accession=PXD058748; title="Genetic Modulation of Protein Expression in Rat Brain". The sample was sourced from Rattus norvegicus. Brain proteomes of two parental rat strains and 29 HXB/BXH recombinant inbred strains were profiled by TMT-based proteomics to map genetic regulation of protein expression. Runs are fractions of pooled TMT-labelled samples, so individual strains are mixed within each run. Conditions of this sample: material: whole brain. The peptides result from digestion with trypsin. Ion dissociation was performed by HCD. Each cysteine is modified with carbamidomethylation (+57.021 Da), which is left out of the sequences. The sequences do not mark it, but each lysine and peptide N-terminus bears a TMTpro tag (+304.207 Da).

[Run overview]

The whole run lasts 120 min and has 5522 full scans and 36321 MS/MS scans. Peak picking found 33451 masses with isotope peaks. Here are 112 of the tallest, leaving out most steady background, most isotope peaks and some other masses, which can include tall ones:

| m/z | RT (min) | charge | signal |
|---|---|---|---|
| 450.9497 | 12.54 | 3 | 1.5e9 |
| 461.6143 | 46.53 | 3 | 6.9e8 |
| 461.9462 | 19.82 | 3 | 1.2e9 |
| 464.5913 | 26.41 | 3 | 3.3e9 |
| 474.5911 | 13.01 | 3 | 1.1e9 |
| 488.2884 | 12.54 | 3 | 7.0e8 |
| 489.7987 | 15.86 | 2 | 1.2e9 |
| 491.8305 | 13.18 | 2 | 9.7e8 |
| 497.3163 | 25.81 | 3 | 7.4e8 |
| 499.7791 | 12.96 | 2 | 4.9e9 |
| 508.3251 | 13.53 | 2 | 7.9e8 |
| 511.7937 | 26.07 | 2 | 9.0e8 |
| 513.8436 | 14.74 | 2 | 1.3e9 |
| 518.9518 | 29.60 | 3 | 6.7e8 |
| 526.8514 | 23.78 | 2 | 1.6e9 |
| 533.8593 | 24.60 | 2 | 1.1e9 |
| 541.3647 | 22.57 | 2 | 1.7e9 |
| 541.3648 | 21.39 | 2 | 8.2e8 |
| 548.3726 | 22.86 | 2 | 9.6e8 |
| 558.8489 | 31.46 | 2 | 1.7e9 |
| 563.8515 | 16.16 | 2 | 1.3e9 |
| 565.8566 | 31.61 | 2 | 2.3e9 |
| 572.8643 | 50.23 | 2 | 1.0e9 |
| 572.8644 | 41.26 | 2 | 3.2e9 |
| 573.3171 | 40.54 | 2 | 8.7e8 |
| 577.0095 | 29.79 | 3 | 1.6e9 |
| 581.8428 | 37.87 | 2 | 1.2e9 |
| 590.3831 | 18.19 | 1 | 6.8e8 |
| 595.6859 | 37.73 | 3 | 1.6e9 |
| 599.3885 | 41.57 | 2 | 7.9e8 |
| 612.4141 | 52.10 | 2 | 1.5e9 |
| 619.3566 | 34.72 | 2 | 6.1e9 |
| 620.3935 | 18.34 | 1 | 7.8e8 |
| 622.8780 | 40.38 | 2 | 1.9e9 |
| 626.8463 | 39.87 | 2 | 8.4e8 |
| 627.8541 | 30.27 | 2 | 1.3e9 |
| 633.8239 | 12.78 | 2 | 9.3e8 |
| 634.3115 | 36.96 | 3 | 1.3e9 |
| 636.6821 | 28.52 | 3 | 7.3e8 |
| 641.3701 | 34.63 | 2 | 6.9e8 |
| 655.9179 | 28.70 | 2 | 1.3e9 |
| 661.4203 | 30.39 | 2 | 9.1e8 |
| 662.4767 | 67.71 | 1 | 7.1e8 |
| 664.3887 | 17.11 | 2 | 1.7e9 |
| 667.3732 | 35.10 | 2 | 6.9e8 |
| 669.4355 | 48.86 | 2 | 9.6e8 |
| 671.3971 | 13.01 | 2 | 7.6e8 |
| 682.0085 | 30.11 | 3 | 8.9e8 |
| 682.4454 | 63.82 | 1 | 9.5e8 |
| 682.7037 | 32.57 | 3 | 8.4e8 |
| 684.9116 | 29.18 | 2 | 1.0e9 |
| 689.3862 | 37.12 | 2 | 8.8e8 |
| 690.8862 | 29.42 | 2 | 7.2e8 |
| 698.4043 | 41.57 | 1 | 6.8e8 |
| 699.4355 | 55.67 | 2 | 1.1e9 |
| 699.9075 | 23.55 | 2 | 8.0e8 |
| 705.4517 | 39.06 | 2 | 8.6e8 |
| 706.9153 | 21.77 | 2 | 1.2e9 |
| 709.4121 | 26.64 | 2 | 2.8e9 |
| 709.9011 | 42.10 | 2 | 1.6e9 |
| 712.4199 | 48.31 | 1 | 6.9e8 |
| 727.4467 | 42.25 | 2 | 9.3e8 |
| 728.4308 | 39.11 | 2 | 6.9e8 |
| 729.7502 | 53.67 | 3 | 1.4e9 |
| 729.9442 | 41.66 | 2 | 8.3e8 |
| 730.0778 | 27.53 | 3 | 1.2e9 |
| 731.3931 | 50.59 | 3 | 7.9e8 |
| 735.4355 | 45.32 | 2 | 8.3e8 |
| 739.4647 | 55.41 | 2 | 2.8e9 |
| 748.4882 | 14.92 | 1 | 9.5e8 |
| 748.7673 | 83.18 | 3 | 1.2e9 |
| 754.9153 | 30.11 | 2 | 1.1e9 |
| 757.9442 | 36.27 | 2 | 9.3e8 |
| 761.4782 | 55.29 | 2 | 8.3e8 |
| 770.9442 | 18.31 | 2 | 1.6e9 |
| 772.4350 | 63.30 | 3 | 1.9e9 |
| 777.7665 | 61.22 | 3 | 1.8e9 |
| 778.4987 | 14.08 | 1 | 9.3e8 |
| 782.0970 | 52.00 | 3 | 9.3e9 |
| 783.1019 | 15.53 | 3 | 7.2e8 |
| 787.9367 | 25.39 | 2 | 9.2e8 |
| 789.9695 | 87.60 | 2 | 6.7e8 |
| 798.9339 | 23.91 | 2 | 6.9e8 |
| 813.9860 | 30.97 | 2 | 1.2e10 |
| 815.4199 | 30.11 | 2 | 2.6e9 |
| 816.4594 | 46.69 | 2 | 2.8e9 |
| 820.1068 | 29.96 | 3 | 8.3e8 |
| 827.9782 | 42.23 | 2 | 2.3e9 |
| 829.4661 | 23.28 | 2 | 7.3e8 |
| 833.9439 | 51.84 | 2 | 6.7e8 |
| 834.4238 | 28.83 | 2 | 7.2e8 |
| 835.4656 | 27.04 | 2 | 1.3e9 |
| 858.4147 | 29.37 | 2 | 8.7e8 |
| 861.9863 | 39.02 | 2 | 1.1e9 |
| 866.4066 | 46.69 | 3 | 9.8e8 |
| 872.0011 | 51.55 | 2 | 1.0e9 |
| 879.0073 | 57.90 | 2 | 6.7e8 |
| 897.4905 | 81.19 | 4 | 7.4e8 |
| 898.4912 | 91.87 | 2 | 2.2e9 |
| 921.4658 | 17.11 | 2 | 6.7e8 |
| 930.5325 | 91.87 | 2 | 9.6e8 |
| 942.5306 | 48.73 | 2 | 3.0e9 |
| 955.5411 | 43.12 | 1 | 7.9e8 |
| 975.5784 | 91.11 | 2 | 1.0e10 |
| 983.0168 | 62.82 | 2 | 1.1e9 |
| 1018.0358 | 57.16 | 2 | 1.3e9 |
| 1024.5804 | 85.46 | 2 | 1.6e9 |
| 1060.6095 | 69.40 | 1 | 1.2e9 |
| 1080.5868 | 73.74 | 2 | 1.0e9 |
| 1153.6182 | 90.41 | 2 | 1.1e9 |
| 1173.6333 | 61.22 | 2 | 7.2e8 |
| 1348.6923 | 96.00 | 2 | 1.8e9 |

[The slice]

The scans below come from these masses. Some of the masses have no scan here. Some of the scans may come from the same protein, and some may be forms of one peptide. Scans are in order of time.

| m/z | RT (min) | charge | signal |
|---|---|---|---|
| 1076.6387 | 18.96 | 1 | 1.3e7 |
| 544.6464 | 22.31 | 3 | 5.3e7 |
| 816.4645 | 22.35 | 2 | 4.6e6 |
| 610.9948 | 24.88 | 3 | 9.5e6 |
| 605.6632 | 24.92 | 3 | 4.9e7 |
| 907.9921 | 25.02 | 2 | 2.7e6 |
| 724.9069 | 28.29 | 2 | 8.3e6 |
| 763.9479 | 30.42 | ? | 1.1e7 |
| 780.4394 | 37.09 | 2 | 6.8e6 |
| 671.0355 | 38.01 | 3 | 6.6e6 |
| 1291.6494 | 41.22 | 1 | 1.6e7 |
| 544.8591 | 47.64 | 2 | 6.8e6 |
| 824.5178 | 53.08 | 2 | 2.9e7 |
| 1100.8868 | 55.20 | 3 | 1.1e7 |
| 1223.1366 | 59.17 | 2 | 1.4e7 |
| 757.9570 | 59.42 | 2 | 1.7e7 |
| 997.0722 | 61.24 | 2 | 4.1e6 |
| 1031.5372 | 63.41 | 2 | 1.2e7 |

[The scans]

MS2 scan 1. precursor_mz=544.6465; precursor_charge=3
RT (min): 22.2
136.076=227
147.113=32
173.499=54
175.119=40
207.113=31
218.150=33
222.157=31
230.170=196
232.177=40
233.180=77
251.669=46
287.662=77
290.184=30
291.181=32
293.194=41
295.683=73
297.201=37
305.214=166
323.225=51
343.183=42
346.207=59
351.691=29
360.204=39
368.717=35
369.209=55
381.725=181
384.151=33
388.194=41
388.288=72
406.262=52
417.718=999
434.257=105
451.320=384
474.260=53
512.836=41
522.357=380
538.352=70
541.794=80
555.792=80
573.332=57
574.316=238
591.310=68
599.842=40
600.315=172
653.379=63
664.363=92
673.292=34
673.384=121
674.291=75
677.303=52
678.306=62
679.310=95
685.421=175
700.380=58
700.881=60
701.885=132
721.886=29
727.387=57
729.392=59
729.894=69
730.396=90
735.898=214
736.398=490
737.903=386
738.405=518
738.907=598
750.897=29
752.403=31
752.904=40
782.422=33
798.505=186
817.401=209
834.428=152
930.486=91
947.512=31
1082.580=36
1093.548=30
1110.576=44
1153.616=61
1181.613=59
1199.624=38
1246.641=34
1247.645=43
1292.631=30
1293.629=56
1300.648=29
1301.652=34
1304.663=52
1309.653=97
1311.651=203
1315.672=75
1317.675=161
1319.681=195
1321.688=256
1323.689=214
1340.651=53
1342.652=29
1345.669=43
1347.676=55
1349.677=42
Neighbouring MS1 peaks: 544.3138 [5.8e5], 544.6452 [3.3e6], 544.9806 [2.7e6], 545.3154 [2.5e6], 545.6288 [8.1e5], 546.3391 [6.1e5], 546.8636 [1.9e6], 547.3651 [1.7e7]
Explained peaks: 417.72 (b4++), 451.32 (y1), 522.36 (y2), 136.08 (imm(Y)), 817.40 (b4-NH3), 798.51 (y4), 685.42 (y3), 305.21 (whole tag), 834.43 (b4), 434.26 (b1), 930.49 (b5-NH3), 555.79 (b6++), 295.68 (b2++), 591.31 (b7++), 1153.62 (a7), 1181.61 (b7), 573.33 (b2-NH3), 474.26 (b5++), 406.26 (a1), 1110.58 (b6), 599.84 (y7++), 360.20 (b3++), 1082.58 (a6), 947.51 (b5), 1093.55 (b6-NH3), 351.69 (b3-NH3++)
Ranked matches:
- EREDLYAK | 0.99
Protein: Early endosome antigen 1 (Eea1, A0A8I6AIN6)

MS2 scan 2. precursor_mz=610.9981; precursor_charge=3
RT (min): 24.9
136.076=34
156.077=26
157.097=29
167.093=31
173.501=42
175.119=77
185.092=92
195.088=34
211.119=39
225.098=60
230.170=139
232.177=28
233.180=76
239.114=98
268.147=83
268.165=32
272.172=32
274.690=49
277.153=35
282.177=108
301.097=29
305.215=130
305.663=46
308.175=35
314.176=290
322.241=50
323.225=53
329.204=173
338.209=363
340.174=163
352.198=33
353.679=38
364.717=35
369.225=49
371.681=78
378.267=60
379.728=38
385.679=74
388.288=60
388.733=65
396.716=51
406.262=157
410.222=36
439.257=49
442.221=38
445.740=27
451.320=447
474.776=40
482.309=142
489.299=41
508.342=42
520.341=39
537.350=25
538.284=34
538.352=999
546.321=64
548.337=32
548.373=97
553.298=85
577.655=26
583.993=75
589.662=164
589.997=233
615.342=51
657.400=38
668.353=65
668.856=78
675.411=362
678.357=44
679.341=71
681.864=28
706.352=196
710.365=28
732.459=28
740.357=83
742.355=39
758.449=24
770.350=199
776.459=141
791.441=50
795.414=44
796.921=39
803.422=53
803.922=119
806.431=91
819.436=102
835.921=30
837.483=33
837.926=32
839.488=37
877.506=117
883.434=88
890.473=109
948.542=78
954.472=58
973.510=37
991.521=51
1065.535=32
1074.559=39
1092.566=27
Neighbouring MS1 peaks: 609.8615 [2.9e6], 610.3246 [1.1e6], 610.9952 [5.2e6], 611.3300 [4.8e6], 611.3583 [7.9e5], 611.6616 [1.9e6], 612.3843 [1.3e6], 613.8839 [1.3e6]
Explained peaks: 538.35 (y2), 451.32 (y1), 338.21 (y3++), 675.41 (y3), 590.00 (precursor-CH4SO+++ isotope), 770.35 (b4), 706.35 (b4-CH4SO), 329.20 (y3-H2O++), 589.66 (precursor-CH4SO+++), 406.26 (b1), 776.46 (y4), 305.22 (whole tag), 877.51 (y5), 890.47 (b6-CH4SO), 819.44 (b5-CH4SO), 239.11 (internal TH), 883.43 (b5), 553.30 (b2), 948.54 (y6), 388.73 (y4++), 546.32 (b3-CH4SO), 225.10 (internal HS), 378.27 (a1), 954.47 (b6), 991.52 (b7-CH4SO), 439.26 (y5++), 489.30 (b2-CH4SO), 474.78 (y6++), 520.34 (y2-H2O), 742.36 (a4), 211.12 (internal TH-CO), 379.73 (y4-H2O++), 657.40 (y3-H2O), 1092.57 (b8-CH4SO), 758.45 (y4-H2O)
Ranked matches:
- TM[Oxidation]GCLATTHSK | 0.90
Protein: 4-aminobutyrate aminotransferase, mitochondrial (Abat, P50554)

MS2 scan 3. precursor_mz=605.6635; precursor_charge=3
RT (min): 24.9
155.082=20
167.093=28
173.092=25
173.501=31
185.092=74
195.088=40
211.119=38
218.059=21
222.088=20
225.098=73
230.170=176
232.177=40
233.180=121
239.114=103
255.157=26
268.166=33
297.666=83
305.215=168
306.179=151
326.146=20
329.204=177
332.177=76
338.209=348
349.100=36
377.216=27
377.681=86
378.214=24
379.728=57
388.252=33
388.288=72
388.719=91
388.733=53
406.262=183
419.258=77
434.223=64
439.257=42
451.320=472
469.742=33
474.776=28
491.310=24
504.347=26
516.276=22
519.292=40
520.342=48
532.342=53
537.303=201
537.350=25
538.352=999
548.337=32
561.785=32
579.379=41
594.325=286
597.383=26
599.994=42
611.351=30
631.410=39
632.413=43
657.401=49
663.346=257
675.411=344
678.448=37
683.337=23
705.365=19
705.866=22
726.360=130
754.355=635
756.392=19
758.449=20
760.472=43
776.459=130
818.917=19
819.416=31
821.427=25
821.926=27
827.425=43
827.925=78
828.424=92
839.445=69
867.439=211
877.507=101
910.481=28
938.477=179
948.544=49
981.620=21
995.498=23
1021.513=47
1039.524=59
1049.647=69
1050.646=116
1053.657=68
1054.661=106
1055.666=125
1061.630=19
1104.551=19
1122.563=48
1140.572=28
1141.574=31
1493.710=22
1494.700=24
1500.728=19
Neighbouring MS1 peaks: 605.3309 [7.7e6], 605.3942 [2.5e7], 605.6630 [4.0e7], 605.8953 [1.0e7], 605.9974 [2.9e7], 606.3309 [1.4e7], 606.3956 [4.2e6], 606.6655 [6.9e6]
Compared with scan 2, this peptide measures about 16.00 Da lighter. The peaks in common include scan 2's y3, y3++, y4, y4++, y5, y5++, y6 and y6++. Moved by the same mass: scan 2's b2 to 537.30, b4 to 754.36, b5 to 867.44, b6 to 938.48.
Explained peaks: 538.35 (y2), 754.36 (b4), 451.32 (y1), 338.21 (y3++), 675.41 (y3), 594.33 (b3), 867.44 (b5), 537.30 (b2), 406.26 (b1), 938.48 (b6), 329.20 (y3-H2O++), 305.22 (whole tag), 776.46 (y4), 726.36 (a4), 239.11 (internal TH), 877.51 (y5), 225.10 (internal HS), 839.45 (a5), 1039.52 (b7), 379.73 (y4-H2O++), 388.73 (y4++), 657.40 (y3-H2O), 948.54 (y6), 520.34 (y2-H2O), 1122.56 (b8-H2O), 1021.51 (b7-H2O), 439.26 (y5++), 599.99 (precursor-NH3+++), 519.29 (b2-H2O), 211.12 (internal TH-CO), 349.10 (internal MGC), 1141.57 (b8 isotope), 910.48 (a6), 1140.57 (b8), 474.78 (y6++), 173.09 (internal AT), 705.87 (y10++ isotope), 218.06 (internal GC), 155.08 (internal AT-H2O), 758.45 (y4-H2O), 326.15 (internal THS), 1061.63 (y7), 705.37 (y10++)
Ranked matches:
- TMGCLATTHSK | 0.99
Protein: 4-aminobutyrate aminotransferase, mitochondrial (Abat, P50554)

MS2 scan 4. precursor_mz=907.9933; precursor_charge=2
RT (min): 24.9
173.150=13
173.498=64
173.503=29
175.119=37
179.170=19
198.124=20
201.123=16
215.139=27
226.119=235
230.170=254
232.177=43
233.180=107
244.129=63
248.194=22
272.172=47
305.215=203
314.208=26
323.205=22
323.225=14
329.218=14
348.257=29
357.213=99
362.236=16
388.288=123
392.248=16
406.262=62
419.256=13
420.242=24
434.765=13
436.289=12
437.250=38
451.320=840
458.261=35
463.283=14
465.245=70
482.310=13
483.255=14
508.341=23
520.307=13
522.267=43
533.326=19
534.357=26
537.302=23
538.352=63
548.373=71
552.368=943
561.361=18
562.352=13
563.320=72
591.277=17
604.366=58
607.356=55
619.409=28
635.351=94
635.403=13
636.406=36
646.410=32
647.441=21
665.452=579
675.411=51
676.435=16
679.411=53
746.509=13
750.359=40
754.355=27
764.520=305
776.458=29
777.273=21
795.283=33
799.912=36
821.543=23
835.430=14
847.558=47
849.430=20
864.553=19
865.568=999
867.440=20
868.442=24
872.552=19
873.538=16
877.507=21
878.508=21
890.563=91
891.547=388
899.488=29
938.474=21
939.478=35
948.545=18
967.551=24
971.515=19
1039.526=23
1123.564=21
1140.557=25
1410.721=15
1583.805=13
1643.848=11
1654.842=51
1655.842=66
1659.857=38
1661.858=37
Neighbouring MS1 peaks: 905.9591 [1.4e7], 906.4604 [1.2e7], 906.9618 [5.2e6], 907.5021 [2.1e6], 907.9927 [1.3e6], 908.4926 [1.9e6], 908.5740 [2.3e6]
Same neutral mass as scan 3, at another charge and at about the same time. Recurring here: that scan's b6, b7, y1, y2, y3, y4, y5 and y6.
Explained peaks: 451.32 (y1), 305.22 (whole tag), 538.35 (y2), 406.26 (b1), 675.41 (y3), 776.46 (y4), 754.36 (b4), 537.30 (b2), 1039.53 (b7), 878.51 (y5 isotope), 938.47 (b6), 877.51 (y5), 867.44 (b5), 849.43 (b5-H2O), 948.55 (y6)
Ranked matches:
- TMGCLATTHSK | 0.99
Protein: 4-aminobutyrate aminotransferase, mitochondrial (Abat, P50554)

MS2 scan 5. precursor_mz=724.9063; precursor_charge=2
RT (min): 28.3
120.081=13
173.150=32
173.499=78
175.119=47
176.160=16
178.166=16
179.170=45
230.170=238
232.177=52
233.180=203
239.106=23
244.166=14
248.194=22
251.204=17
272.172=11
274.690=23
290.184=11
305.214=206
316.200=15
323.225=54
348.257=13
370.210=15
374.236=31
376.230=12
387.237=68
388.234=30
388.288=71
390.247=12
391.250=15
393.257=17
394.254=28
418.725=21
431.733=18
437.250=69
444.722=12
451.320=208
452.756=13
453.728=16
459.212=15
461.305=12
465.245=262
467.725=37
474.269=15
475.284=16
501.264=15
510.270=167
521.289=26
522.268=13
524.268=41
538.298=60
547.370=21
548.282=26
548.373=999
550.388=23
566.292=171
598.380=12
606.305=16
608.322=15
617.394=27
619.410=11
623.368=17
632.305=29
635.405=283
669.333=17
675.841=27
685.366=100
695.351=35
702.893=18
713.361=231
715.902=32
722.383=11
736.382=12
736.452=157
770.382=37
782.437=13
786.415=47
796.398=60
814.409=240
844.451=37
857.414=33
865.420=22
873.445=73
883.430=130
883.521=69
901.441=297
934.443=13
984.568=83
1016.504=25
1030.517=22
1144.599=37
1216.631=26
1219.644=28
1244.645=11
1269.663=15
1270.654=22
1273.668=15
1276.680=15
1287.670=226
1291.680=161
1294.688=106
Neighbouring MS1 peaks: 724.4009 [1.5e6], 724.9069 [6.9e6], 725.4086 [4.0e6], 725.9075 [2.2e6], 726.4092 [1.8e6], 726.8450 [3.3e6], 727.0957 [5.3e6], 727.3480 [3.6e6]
Explained peaks: 548.37 (y2), 901.44 (b5), 635.41 (y3), 465.25 (b1), 814.41 (b4), 713.36 (b3), 451.32 (y1), 305.21 (whole tag), 566.29 (b2), 736.45 (y4), 883.43 (b5-H2O), 685.37 (a3), 984.57 (y6), 873.45 (a5), 437.25 (a1), 883.52 (y5), 796.40 (b4-H2O), 538.30 (a2), 786.42 (a4), 695.35 (b3-H2O), 715.90 (precursor-H2O++), 617.39 (y3-H2O), 548.28 (b2-H2O), 120.08 (imm(F))
Ranked matches:
- CTFTSPK | 0.99
Protein: Protein wntless homolog (Wls, Q6P689)

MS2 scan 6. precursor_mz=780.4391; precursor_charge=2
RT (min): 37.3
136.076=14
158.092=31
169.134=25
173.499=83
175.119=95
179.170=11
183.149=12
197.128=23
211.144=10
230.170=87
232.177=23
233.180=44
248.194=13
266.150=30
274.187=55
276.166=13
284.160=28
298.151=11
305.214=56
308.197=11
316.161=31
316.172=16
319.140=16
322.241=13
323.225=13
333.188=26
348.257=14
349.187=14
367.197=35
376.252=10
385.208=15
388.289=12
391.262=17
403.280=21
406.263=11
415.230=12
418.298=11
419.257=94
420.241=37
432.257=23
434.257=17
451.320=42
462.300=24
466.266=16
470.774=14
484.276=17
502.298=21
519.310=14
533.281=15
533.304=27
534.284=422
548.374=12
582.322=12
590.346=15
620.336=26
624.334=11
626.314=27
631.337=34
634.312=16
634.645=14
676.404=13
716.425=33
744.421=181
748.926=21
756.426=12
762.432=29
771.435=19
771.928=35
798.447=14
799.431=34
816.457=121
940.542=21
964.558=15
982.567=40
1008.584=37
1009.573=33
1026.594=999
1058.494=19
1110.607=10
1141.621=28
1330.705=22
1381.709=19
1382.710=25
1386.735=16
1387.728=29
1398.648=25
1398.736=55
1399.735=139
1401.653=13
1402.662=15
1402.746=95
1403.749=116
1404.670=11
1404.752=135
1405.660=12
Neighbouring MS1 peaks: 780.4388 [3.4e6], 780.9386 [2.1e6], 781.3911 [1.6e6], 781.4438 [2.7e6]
Explained peaks: 1026.59 (y10), 534.28 (b2), 744.42 (b4), 816.46 (y8), 175.12 (y1), 419.26 (b1), 305.21 (whole tag), 1008.58 (y10-H2O), 771.93 (precursor-NH3++), 799.43 (y8-NH3), 631.34 (b3), 716.43 (a4), 1009.57 (b7-H2O), 158.09 (y1-NH3), 316.16 (y3-NH3), 266.15 (internal PVS-H2O), 284.16 (internal PVS), 1141.62 (y11), 533.30 (y5), 333.19 (y3), 620.34 (y6), 169.13 (internal PV-CO), 432.26 (y4), 197.13 (internal PV), 940.54 (b6), 771.44 (precursor-H2O++), 484.28 (internal PVSTV), 391.26 (a1), 385.21 (internal PVST), 798.45 (y8-H2O), 276.17 (y2), 183.15 (internal PL-CO), 415.23 (y4-NH3), 308.20 (internal PLP), 211.14 (internal PL), 1110.61 (b8-H2O)
Ranked matches:
- NDPLPVSTVGTR | 0.99
Protein: Integrator complex subunit 13 (Ints13, A0A8I5ZWB2)

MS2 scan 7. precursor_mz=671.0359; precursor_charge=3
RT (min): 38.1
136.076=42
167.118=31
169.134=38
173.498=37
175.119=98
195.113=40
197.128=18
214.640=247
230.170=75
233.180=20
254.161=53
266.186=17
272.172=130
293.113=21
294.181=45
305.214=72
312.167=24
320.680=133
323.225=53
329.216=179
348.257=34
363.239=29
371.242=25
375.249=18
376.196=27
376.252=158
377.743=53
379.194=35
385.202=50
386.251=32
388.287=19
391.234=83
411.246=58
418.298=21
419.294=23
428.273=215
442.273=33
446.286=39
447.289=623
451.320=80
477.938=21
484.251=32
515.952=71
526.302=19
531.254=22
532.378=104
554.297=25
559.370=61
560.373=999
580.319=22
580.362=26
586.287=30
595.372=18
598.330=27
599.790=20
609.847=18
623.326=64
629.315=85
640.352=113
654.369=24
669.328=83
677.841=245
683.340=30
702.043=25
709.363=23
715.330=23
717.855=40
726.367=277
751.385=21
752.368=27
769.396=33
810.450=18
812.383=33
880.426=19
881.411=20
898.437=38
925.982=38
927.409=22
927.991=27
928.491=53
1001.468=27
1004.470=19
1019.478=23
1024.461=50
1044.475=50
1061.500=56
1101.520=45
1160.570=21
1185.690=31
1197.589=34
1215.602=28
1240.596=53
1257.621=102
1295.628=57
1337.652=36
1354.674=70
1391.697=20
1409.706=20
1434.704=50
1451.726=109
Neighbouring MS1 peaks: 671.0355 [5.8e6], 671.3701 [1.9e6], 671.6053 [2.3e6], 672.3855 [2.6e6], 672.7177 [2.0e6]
Explained peaks: 560.37 (b3), 447.29 (b2), 726.37 (y12++), 214.64 (y3++), 677.84 (y11++), 428.27 (y3), 376.25 (b1), 320.68 (y5++), 272.17 (y2), 640.35 (y5), 1451.73 (y12), 532.38 (a3), 1257.62 (y10), 175.12 (y1), 629.32 (y10++), 391.23 (internal PPPV), 669.33 (y11-NH3++), 305.21 (whole tag), 1354.67 (y11), 623.33 (y5-NH3), 411.25 (y3-NH3), 1061.50 (y8), 1240.60 (y10-NH3), 254.16 (y2-H2O), 1434.70 (y12-NH3), 1044.48 (y8-NH3), 385.20 (y6++), 294.18 (internal PPV), 136.08 (imm(Y)), 717.86 (y12-NH3++), 195.11 (internal PP), 898.44 (y7), 169.13 (internal PV-CO), 1337.65 (y11-NH3), 348.26 (a1), 769.40 (y6), 167.12 (internal PP-CO), 586.29 (internal PPVYE), 683.34 (internal PPPVYE), 752.37 (y6-NH3), 376.20 (y6-H2O++), 554.30 (internal PPPVY), 312.17 (y5-NH3++), 715.33 (internal PPVYEE), 419.29 (a2), 531.25 (y8++), 293.11 (internal YE), 751.39 (y6-H2O), 1160.57 (y9), 881.41 (y7-NH3), 880.43 (y7-H2O), 197.13 (internal PV)
Ranked matches:
- AAIPPPVYEEPDRPR | 0.99
Protein: Splicing factor 45 (Rbm17, Q6AY02)

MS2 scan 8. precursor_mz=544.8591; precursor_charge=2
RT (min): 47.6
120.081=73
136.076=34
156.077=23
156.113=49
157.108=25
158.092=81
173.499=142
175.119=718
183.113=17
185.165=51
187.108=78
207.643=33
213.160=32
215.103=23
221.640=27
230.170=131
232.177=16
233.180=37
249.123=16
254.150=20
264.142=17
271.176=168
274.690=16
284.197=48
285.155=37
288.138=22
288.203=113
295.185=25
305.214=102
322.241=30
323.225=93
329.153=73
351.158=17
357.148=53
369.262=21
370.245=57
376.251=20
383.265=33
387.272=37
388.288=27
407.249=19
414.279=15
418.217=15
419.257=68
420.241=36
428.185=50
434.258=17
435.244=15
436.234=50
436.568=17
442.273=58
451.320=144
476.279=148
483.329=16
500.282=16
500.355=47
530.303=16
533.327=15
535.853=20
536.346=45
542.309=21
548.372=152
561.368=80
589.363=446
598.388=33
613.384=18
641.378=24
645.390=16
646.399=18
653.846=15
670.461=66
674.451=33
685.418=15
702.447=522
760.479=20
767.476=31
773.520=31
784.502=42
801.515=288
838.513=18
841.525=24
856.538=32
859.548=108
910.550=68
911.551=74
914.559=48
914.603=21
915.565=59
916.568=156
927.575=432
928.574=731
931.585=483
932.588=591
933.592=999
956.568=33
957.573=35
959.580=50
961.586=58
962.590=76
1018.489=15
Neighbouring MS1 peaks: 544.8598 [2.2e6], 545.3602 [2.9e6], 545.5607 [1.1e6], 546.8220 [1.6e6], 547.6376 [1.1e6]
Explained peaks: 175.12 (y1), 702.45 (b4), 589.36 (b3), 801.52 (b5), 271.18 (y2-NH3), 476.28 (b2), 288.20 (y2), 305.21 (whole tag), 158.09 (y1-NH3), 561.37 (a3), 419.26 (b1), 670.46 (y6), 370.25 (y3-NH3), 284.20 (internal GLL), 500.36 (y4), 536.35 (precursor-NH3++), 387.27 (y3), 674.45 (a4), 383.27 (internal GLLV), 773.52 (a5), 157.11 (y1-H2O), 914.60 (b6), 369.26 (y3-H2O), 535.85 (precursor-H2O++), 483.33 (y4-NH3), 685.42 (b4-NH3)
Ranked matches:
- NGLLVIR | 0.99
Protein: Nucleoredoxin (Nxn, A0A8I6A4C2)

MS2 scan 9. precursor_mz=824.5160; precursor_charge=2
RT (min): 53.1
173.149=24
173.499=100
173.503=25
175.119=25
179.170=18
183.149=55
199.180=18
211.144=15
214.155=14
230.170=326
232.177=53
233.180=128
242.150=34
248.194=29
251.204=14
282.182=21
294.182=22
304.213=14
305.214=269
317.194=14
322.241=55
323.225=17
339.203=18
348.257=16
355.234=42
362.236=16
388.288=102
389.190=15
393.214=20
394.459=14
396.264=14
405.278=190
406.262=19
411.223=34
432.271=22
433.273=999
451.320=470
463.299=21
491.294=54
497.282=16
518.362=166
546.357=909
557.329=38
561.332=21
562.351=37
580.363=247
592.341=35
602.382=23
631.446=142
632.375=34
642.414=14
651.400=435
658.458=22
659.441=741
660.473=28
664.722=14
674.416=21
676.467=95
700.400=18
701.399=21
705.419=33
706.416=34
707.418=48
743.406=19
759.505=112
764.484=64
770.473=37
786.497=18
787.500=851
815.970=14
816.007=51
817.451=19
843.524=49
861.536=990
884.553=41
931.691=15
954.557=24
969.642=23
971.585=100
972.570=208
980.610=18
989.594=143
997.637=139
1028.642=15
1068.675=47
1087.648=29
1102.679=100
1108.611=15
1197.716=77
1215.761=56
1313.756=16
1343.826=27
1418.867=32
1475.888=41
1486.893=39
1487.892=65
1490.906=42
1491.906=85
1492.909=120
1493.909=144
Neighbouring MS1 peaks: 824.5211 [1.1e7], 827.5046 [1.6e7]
Explained peaks: 433.27 (b1), 861.54 (y5), 546.36 (b2), 787.50 (b4), 659.44 (b3), 451.32 (y1), 651.40 (y3), 305.21 (whole tag), 580.36 (y2), 972.57 (y6-NH3), 405.28 (a1), 518.36 (a2), 989.59 (y6), 631.45 (a3), 997.64 (b6), 759.51 (a4), 1102.68 (y7), 971.59 (y6-H2O), 1197.72 (b8), 764.48 (y4), 1215.76 (y8), 183.15 (internal PI-CO), 816.01 (precursor-NH3++), 843.52 (y5-H2O), 1068.68 (b7), 355.23 (internal LIQ), 884.55 (b5), 770.47 (b4-NH3), 562.35 (y2-H2O), 242.15 (internal IQ), 411.22 (internal PIAE), 969.64 (a6), 282.18 (internal PIA), 339.20 (internal IQP), 980.61 (b6-NH3), 211.14 (internal PI), 214.16 (internal IQ-CO), 642.41 (b3-NH3)
Ranked matches:
- QLIQPIAEK | 0.99
Protein: Nucleoredoxin (Nxn, A0A8I6A4C2)

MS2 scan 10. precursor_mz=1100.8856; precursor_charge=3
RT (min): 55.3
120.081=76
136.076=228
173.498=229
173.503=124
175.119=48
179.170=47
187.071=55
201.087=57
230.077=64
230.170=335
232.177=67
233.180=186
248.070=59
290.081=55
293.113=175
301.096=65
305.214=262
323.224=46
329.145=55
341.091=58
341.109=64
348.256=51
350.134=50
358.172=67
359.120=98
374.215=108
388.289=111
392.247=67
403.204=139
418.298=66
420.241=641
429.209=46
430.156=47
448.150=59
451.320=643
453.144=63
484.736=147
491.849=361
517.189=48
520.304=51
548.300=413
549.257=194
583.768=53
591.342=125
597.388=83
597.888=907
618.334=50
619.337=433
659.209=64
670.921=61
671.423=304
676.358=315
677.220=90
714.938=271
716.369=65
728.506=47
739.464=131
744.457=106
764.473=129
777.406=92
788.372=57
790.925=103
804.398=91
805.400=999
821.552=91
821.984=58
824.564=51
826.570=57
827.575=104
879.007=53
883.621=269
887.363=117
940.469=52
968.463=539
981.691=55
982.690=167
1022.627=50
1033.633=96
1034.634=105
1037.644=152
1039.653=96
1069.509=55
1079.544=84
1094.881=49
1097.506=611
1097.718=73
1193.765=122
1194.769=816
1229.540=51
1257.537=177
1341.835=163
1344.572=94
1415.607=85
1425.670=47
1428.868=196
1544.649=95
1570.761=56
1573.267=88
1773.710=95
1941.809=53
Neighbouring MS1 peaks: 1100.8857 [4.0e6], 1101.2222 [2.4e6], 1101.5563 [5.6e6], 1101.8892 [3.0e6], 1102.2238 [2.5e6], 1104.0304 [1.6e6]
Explained peaks: 805.40 (b5), 597.89 (y5++), 1194.77 (y5), 451.32 (y1), 420.24 (b1), 1097.51 (b7), 968.46 (b6), 619.34 (b3), 548.30 (b2), 491.85 (y3++), 676.36 (b4), 671.42 (y6++), 714.94 (y7++), 883.62 (y2), 305.21 (whole tag), 136.08 (imm(Y)), 1428.87 (y7), 1257.54 (b8), 293.11 (internal EY), 982.69 (y3), 1341.84 (y6), 764.47 (y8++), 591.34 (a3), 744.46 (internal PDVK), 359.12 (internal END), 1544.65 (b11), 1773.71 (b13), 1344.57 (b9), 777.41 (a5), 1415.61 (b10), 120.08 (imm(F)), 1097.72 (y4), 392.25 (a1), 230.08 (internal ND), 341.11 (internal END-H2O), 453.14 (internal YEC), 248.07 (internal CS), 448.15 (internal ECSA), 821.98 (y9++), 201.09 (internal AE), 788.37 (b5-NH3), 329.15 (internal NDV), 1069.51 (a7), 290.08 (internal EC), 187.07 (internal GE), 1941.81 (b15-H2O), 879.01 (y10++), 940.47 (a6), 520.30 (a2), 1229.54 (a8), 350.13 (internal GEY), 1094.88 (precursor-H2O+++), 430.16 (internal AEND), 1425.67 (b20++)
Ranked matches:
- DQAGEYECSAENDVSFPDVKK | 0.99
Protein: Neuronal growth regulator 1 (Negr1, Q9Z0J8)

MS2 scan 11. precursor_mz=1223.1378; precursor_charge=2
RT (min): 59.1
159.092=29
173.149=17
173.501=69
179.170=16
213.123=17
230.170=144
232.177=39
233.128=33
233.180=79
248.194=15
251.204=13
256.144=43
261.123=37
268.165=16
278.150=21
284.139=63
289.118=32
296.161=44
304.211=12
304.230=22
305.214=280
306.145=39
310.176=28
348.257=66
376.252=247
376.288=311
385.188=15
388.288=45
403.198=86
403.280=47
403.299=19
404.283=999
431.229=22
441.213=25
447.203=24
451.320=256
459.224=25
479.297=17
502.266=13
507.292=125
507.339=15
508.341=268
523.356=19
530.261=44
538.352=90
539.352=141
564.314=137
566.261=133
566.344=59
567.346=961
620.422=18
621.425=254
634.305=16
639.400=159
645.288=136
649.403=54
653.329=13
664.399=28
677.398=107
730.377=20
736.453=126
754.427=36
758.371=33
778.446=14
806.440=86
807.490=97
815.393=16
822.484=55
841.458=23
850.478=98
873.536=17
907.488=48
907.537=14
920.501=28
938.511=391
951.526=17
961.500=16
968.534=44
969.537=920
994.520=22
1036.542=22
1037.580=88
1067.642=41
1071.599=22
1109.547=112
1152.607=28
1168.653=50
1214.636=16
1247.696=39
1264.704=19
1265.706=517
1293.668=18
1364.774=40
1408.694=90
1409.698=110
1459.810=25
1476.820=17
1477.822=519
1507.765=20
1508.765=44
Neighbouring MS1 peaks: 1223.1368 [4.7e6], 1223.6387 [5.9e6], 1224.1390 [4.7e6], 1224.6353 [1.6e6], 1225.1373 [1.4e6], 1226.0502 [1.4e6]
Explained peaks: 938.51 (y6), 305.21 (whole tag), 451.32 (y1), 376.25 (b1), 639.40 (y3), 564.31 (b3), 507.29 (b2), 1109.55 (b8), 1409.70 (b11 isotope), 677.40 (b4), 1408.69 (b11), 538.35 (y2), 1037.58 (y7), 806.44 (b5), 348.26 (a1), 649.40 (a4), 907.49 (b6), 754.43 (y4), 920.50 (y6-H2O), 1152.61 (y8), 841.46 (y5), 994.52 (b7), 1507.77 (b12), 1293.67 (b10), 479.30 (a2), 778.45 (a5)
Ranked matches:
- AMGIETSDIADVPSDTSK | 0.99
Protein: 1-phosphatidylinositol 4,5-bisphosphate phosphodiesterase beta-4 (Plcb4, Q9QW07)

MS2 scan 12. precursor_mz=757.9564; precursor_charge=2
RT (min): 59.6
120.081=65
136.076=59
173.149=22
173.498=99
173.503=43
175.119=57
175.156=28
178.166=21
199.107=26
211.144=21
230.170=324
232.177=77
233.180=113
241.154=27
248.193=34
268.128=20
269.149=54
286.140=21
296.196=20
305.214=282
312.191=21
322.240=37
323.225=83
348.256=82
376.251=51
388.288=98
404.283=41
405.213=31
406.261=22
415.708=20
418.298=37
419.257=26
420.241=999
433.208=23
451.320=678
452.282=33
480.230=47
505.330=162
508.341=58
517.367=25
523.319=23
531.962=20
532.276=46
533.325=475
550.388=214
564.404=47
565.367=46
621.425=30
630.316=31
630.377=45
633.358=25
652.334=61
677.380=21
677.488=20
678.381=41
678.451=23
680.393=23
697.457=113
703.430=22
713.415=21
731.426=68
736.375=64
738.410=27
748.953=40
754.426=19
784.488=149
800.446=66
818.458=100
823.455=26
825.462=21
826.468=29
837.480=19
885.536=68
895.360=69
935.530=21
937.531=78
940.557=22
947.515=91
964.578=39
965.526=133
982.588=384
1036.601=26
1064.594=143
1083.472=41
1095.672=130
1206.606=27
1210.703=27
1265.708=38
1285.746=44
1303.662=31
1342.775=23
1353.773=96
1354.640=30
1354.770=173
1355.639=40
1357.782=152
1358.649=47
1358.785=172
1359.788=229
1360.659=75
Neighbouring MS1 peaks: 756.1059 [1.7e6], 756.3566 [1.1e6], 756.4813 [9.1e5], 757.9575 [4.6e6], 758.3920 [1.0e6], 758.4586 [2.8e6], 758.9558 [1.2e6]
Explained peaks: 420.24 (b1), 451.32 (y1), 533.33 (b2), 982.59 (y6), 305.21 (whole tag), 550.39 (y2), 505.33 (a2), 784.49 (y4), 1064.59 (b7), 965.53 (b6), 1095.67 (y7), 697.46 (y3), 818.46 (b5), 947.52 (b6-H2O), 937.53 (a6), 885.54 (y5), 731.43 (b4), 800.45 (b5-H2O), 120.08 (imm(F)), 532.28 (internal PTSFV), 630.38 (b3), 748.95 (precursor-H2O++), 964.58 (y6-H2O), 199.11 (internal PT), 1036.60 (a7), 433.21 (internal PTSF), 703.43 (a4), 286.14 (internal PTS), 312.19 (internal LPT), 713.42 (b4-H2O), 211.14 (internal LP), 268.13 (internal PTS-H2O)
Ranked matches:
- DLPTSFVK | 0.99
Protein: Phosphatidylinositol 4-kinase alpha (Pi4ka, O08662)

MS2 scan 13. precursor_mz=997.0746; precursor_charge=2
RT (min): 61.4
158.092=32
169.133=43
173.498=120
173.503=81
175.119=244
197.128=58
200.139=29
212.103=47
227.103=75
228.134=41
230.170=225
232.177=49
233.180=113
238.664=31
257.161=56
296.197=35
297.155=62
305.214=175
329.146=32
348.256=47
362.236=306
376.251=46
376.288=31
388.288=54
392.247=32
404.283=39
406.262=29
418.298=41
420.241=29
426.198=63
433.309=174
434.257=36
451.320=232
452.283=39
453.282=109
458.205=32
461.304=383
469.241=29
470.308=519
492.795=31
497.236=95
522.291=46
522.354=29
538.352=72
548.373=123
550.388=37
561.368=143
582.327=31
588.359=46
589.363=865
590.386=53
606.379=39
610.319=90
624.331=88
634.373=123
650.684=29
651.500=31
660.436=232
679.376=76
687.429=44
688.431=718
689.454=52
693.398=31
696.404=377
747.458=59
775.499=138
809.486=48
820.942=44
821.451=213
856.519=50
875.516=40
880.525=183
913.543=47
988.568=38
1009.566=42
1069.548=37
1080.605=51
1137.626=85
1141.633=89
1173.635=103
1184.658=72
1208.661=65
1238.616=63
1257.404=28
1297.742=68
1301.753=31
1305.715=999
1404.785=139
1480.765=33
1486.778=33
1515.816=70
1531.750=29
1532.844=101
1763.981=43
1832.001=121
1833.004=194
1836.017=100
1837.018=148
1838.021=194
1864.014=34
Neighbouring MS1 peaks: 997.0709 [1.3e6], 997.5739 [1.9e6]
Explained peaks: 1305.72 (y13), 589.36 (b3), 688.43 (b4), 470.31 (y4), 461.30 (b2), 696.40 (y6), 362.24 (b1), 175.12 (y1), 660.44 (a4), 880.53 (y8), 305.21 (whole tag), 433.31 (a2), 561.37 (a3), 1404.79 (y14), 453.28 (y4-NH3), 1532.84 (y15), 497.24 (internal PAGAEA), 1137.63 (y11), 679.38 (y6-NH3), 227.10 (internal PE), 1184.66 (b10), 1515.82 (y15-NH3), 1297.74 (b11), 1208.66 (y12), 426.20 (internal PAGAE), 297.16 (internal PAGA), 197.13 (internal VP), 257.16 (y2-NH3), 1080.61 (y10), 856.52 (b6), 809.49 (y7), 913.54 (b7), 522.29 (internal PEPVV), 169.13 (internal VP-CO), 1009.57 (y9), 228.13 (internal VQ), 988.57 (precursor-NH3++), 296.20 (internal PVV), 158.09 (y1-NH3), 329.15 (internal AGAE), 582.33 (y5-NH3), 200.14 (internal VQ-CO)
Ranked matches:
- GVQVPAGAEAIPEPVVR | 0.99
Protein: Jade family PHD finger 2 (Jade2, A0ABK0LGP6)

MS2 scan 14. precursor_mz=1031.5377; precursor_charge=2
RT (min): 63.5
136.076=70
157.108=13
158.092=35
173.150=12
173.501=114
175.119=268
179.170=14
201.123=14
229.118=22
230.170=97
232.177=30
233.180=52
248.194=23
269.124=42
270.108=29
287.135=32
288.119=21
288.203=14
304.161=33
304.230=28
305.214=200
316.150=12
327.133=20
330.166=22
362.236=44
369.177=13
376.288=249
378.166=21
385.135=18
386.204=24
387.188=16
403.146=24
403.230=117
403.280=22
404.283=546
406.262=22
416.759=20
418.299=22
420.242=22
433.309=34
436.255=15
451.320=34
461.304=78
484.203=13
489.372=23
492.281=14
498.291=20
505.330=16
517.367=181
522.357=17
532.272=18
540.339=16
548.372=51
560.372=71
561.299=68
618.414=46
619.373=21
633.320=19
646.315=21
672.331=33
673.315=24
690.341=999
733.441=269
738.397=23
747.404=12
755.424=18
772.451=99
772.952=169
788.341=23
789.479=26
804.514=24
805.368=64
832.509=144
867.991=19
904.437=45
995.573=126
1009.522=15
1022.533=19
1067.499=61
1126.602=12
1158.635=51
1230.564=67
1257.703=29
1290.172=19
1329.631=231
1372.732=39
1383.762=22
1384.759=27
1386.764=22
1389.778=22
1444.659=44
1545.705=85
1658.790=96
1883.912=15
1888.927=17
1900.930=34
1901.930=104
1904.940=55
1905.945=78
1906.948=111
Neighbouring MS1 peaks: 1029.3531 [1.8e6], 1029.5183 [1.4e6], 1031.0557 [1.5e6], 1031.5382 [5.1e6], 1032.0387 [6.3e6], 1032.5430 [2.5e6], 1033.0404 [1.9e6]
Explained peaks: 690.34 (y6), 404.28 (b1), 733.44 (b4), 175.12 (y1), 376.29 (a1), 1329.63 (y11), 305.21 (whole tag), 517.37 (b2), 832.51 (b5), 995.57 (b6), 403.23 (y3), 1658.79 (y14), 1545.71 (y13), 136.08 (imm(Y)), 1230.56 (y10), 805.37 (y7), 1067.50 (y9), 1158.64 (b7), 618.41 (b3), 904.44 (y8), 1444.66 (y12), 1372.73 (b9), 158.09 (y1-NH3), 672.33 (y6-H2O), 304.16 (y2), 287.14 (y2-NH3), 270.11 (internal GTE-H2O), 1257.70 (b8), 673.32 (y6-NH3), 804.51 (a5), 386.20 (y3-NH3), 403.15 (internal DGTE), 788.34 (y7-NH3), 489.37 (a2), 330.17 (internal ITD), 229.12 (internal EV), 288.12 (internal GTE), 378.17 (internal DVY), 327.13 (internal YY), 1022.53 (precursor-H2O++), 633.32 (y5), 532.27 (y4), 387.19 (internal GTEV), 201.12 (internal EV-CO), 157.11 (y1-H2O), 316.15 (internal TDV)
Ranked matches:
- VITDVYYVDGTEVER | 0.99
Protein: TP53-binding protein 1 (Tp53bp1, F1M842)

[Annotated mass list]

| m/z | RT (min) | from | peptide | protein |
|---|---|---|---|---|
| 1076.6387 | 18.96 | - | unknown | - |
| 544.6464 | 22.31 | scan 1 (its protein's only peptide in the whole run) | EREDLYAK | Eea1 (rests on one peptide) |
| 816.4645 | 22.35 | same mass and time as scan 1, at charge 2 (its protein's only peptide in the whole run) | EREDLYAK | Eea1 (rests on one peptide) |
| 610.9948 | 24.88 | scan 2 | TM[Oxidation]GCLATTHSK | Abat |
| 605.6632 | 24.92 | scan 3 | TMGCLATTHSK | Abat |
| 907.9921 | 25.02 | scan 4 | TMGCLATTHSK | Abat |
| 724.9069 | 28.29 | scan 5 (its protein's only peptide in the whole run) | CTFTSPK | Wls (rests on one peptide) |
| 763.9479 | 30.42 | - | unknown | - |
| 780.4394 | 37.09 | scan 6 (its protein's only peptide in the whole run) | NDPLPVSTVGTR | Ints13 (rests on one peptide) |
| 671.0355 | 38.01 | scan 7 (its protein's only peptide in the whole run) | AAIPPPVYEEPDRPR | Rbm17 (rests on one peptide) |
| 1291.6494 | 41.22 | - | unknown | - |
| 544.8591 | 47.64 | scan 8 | NGLLVIR | Nxn |
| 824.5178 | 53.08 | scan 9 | QLIQPIAEK | Nxn |
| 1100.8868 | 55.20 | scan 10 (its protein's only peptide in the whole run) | DQAGEYECSAENDVSFPDVKK | Negr1 (rests on one peptide) |
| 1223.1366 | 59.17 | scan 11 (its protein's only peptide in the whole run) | AMGIETSDIADVPSDTSK | Plcb4 (rests on one peptide) |
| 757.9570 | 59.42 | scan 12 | DLPTSFVK | Pi4ka |
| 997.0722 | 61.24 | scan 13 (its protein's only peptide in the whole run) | GVQVPAGAEAIPEPVVR | Jade2 (rests on one peptide) |
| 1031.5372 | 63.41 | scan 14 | VITDVYYVDGTEVER | Tp53bp1 |

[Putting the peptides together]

- Scans 8 and 9: 2 peptides of Nucleoredoxin (Nxn, A0A8I6A4C2). These scans cover residues 149-155 and 346-354 of its 435 residues.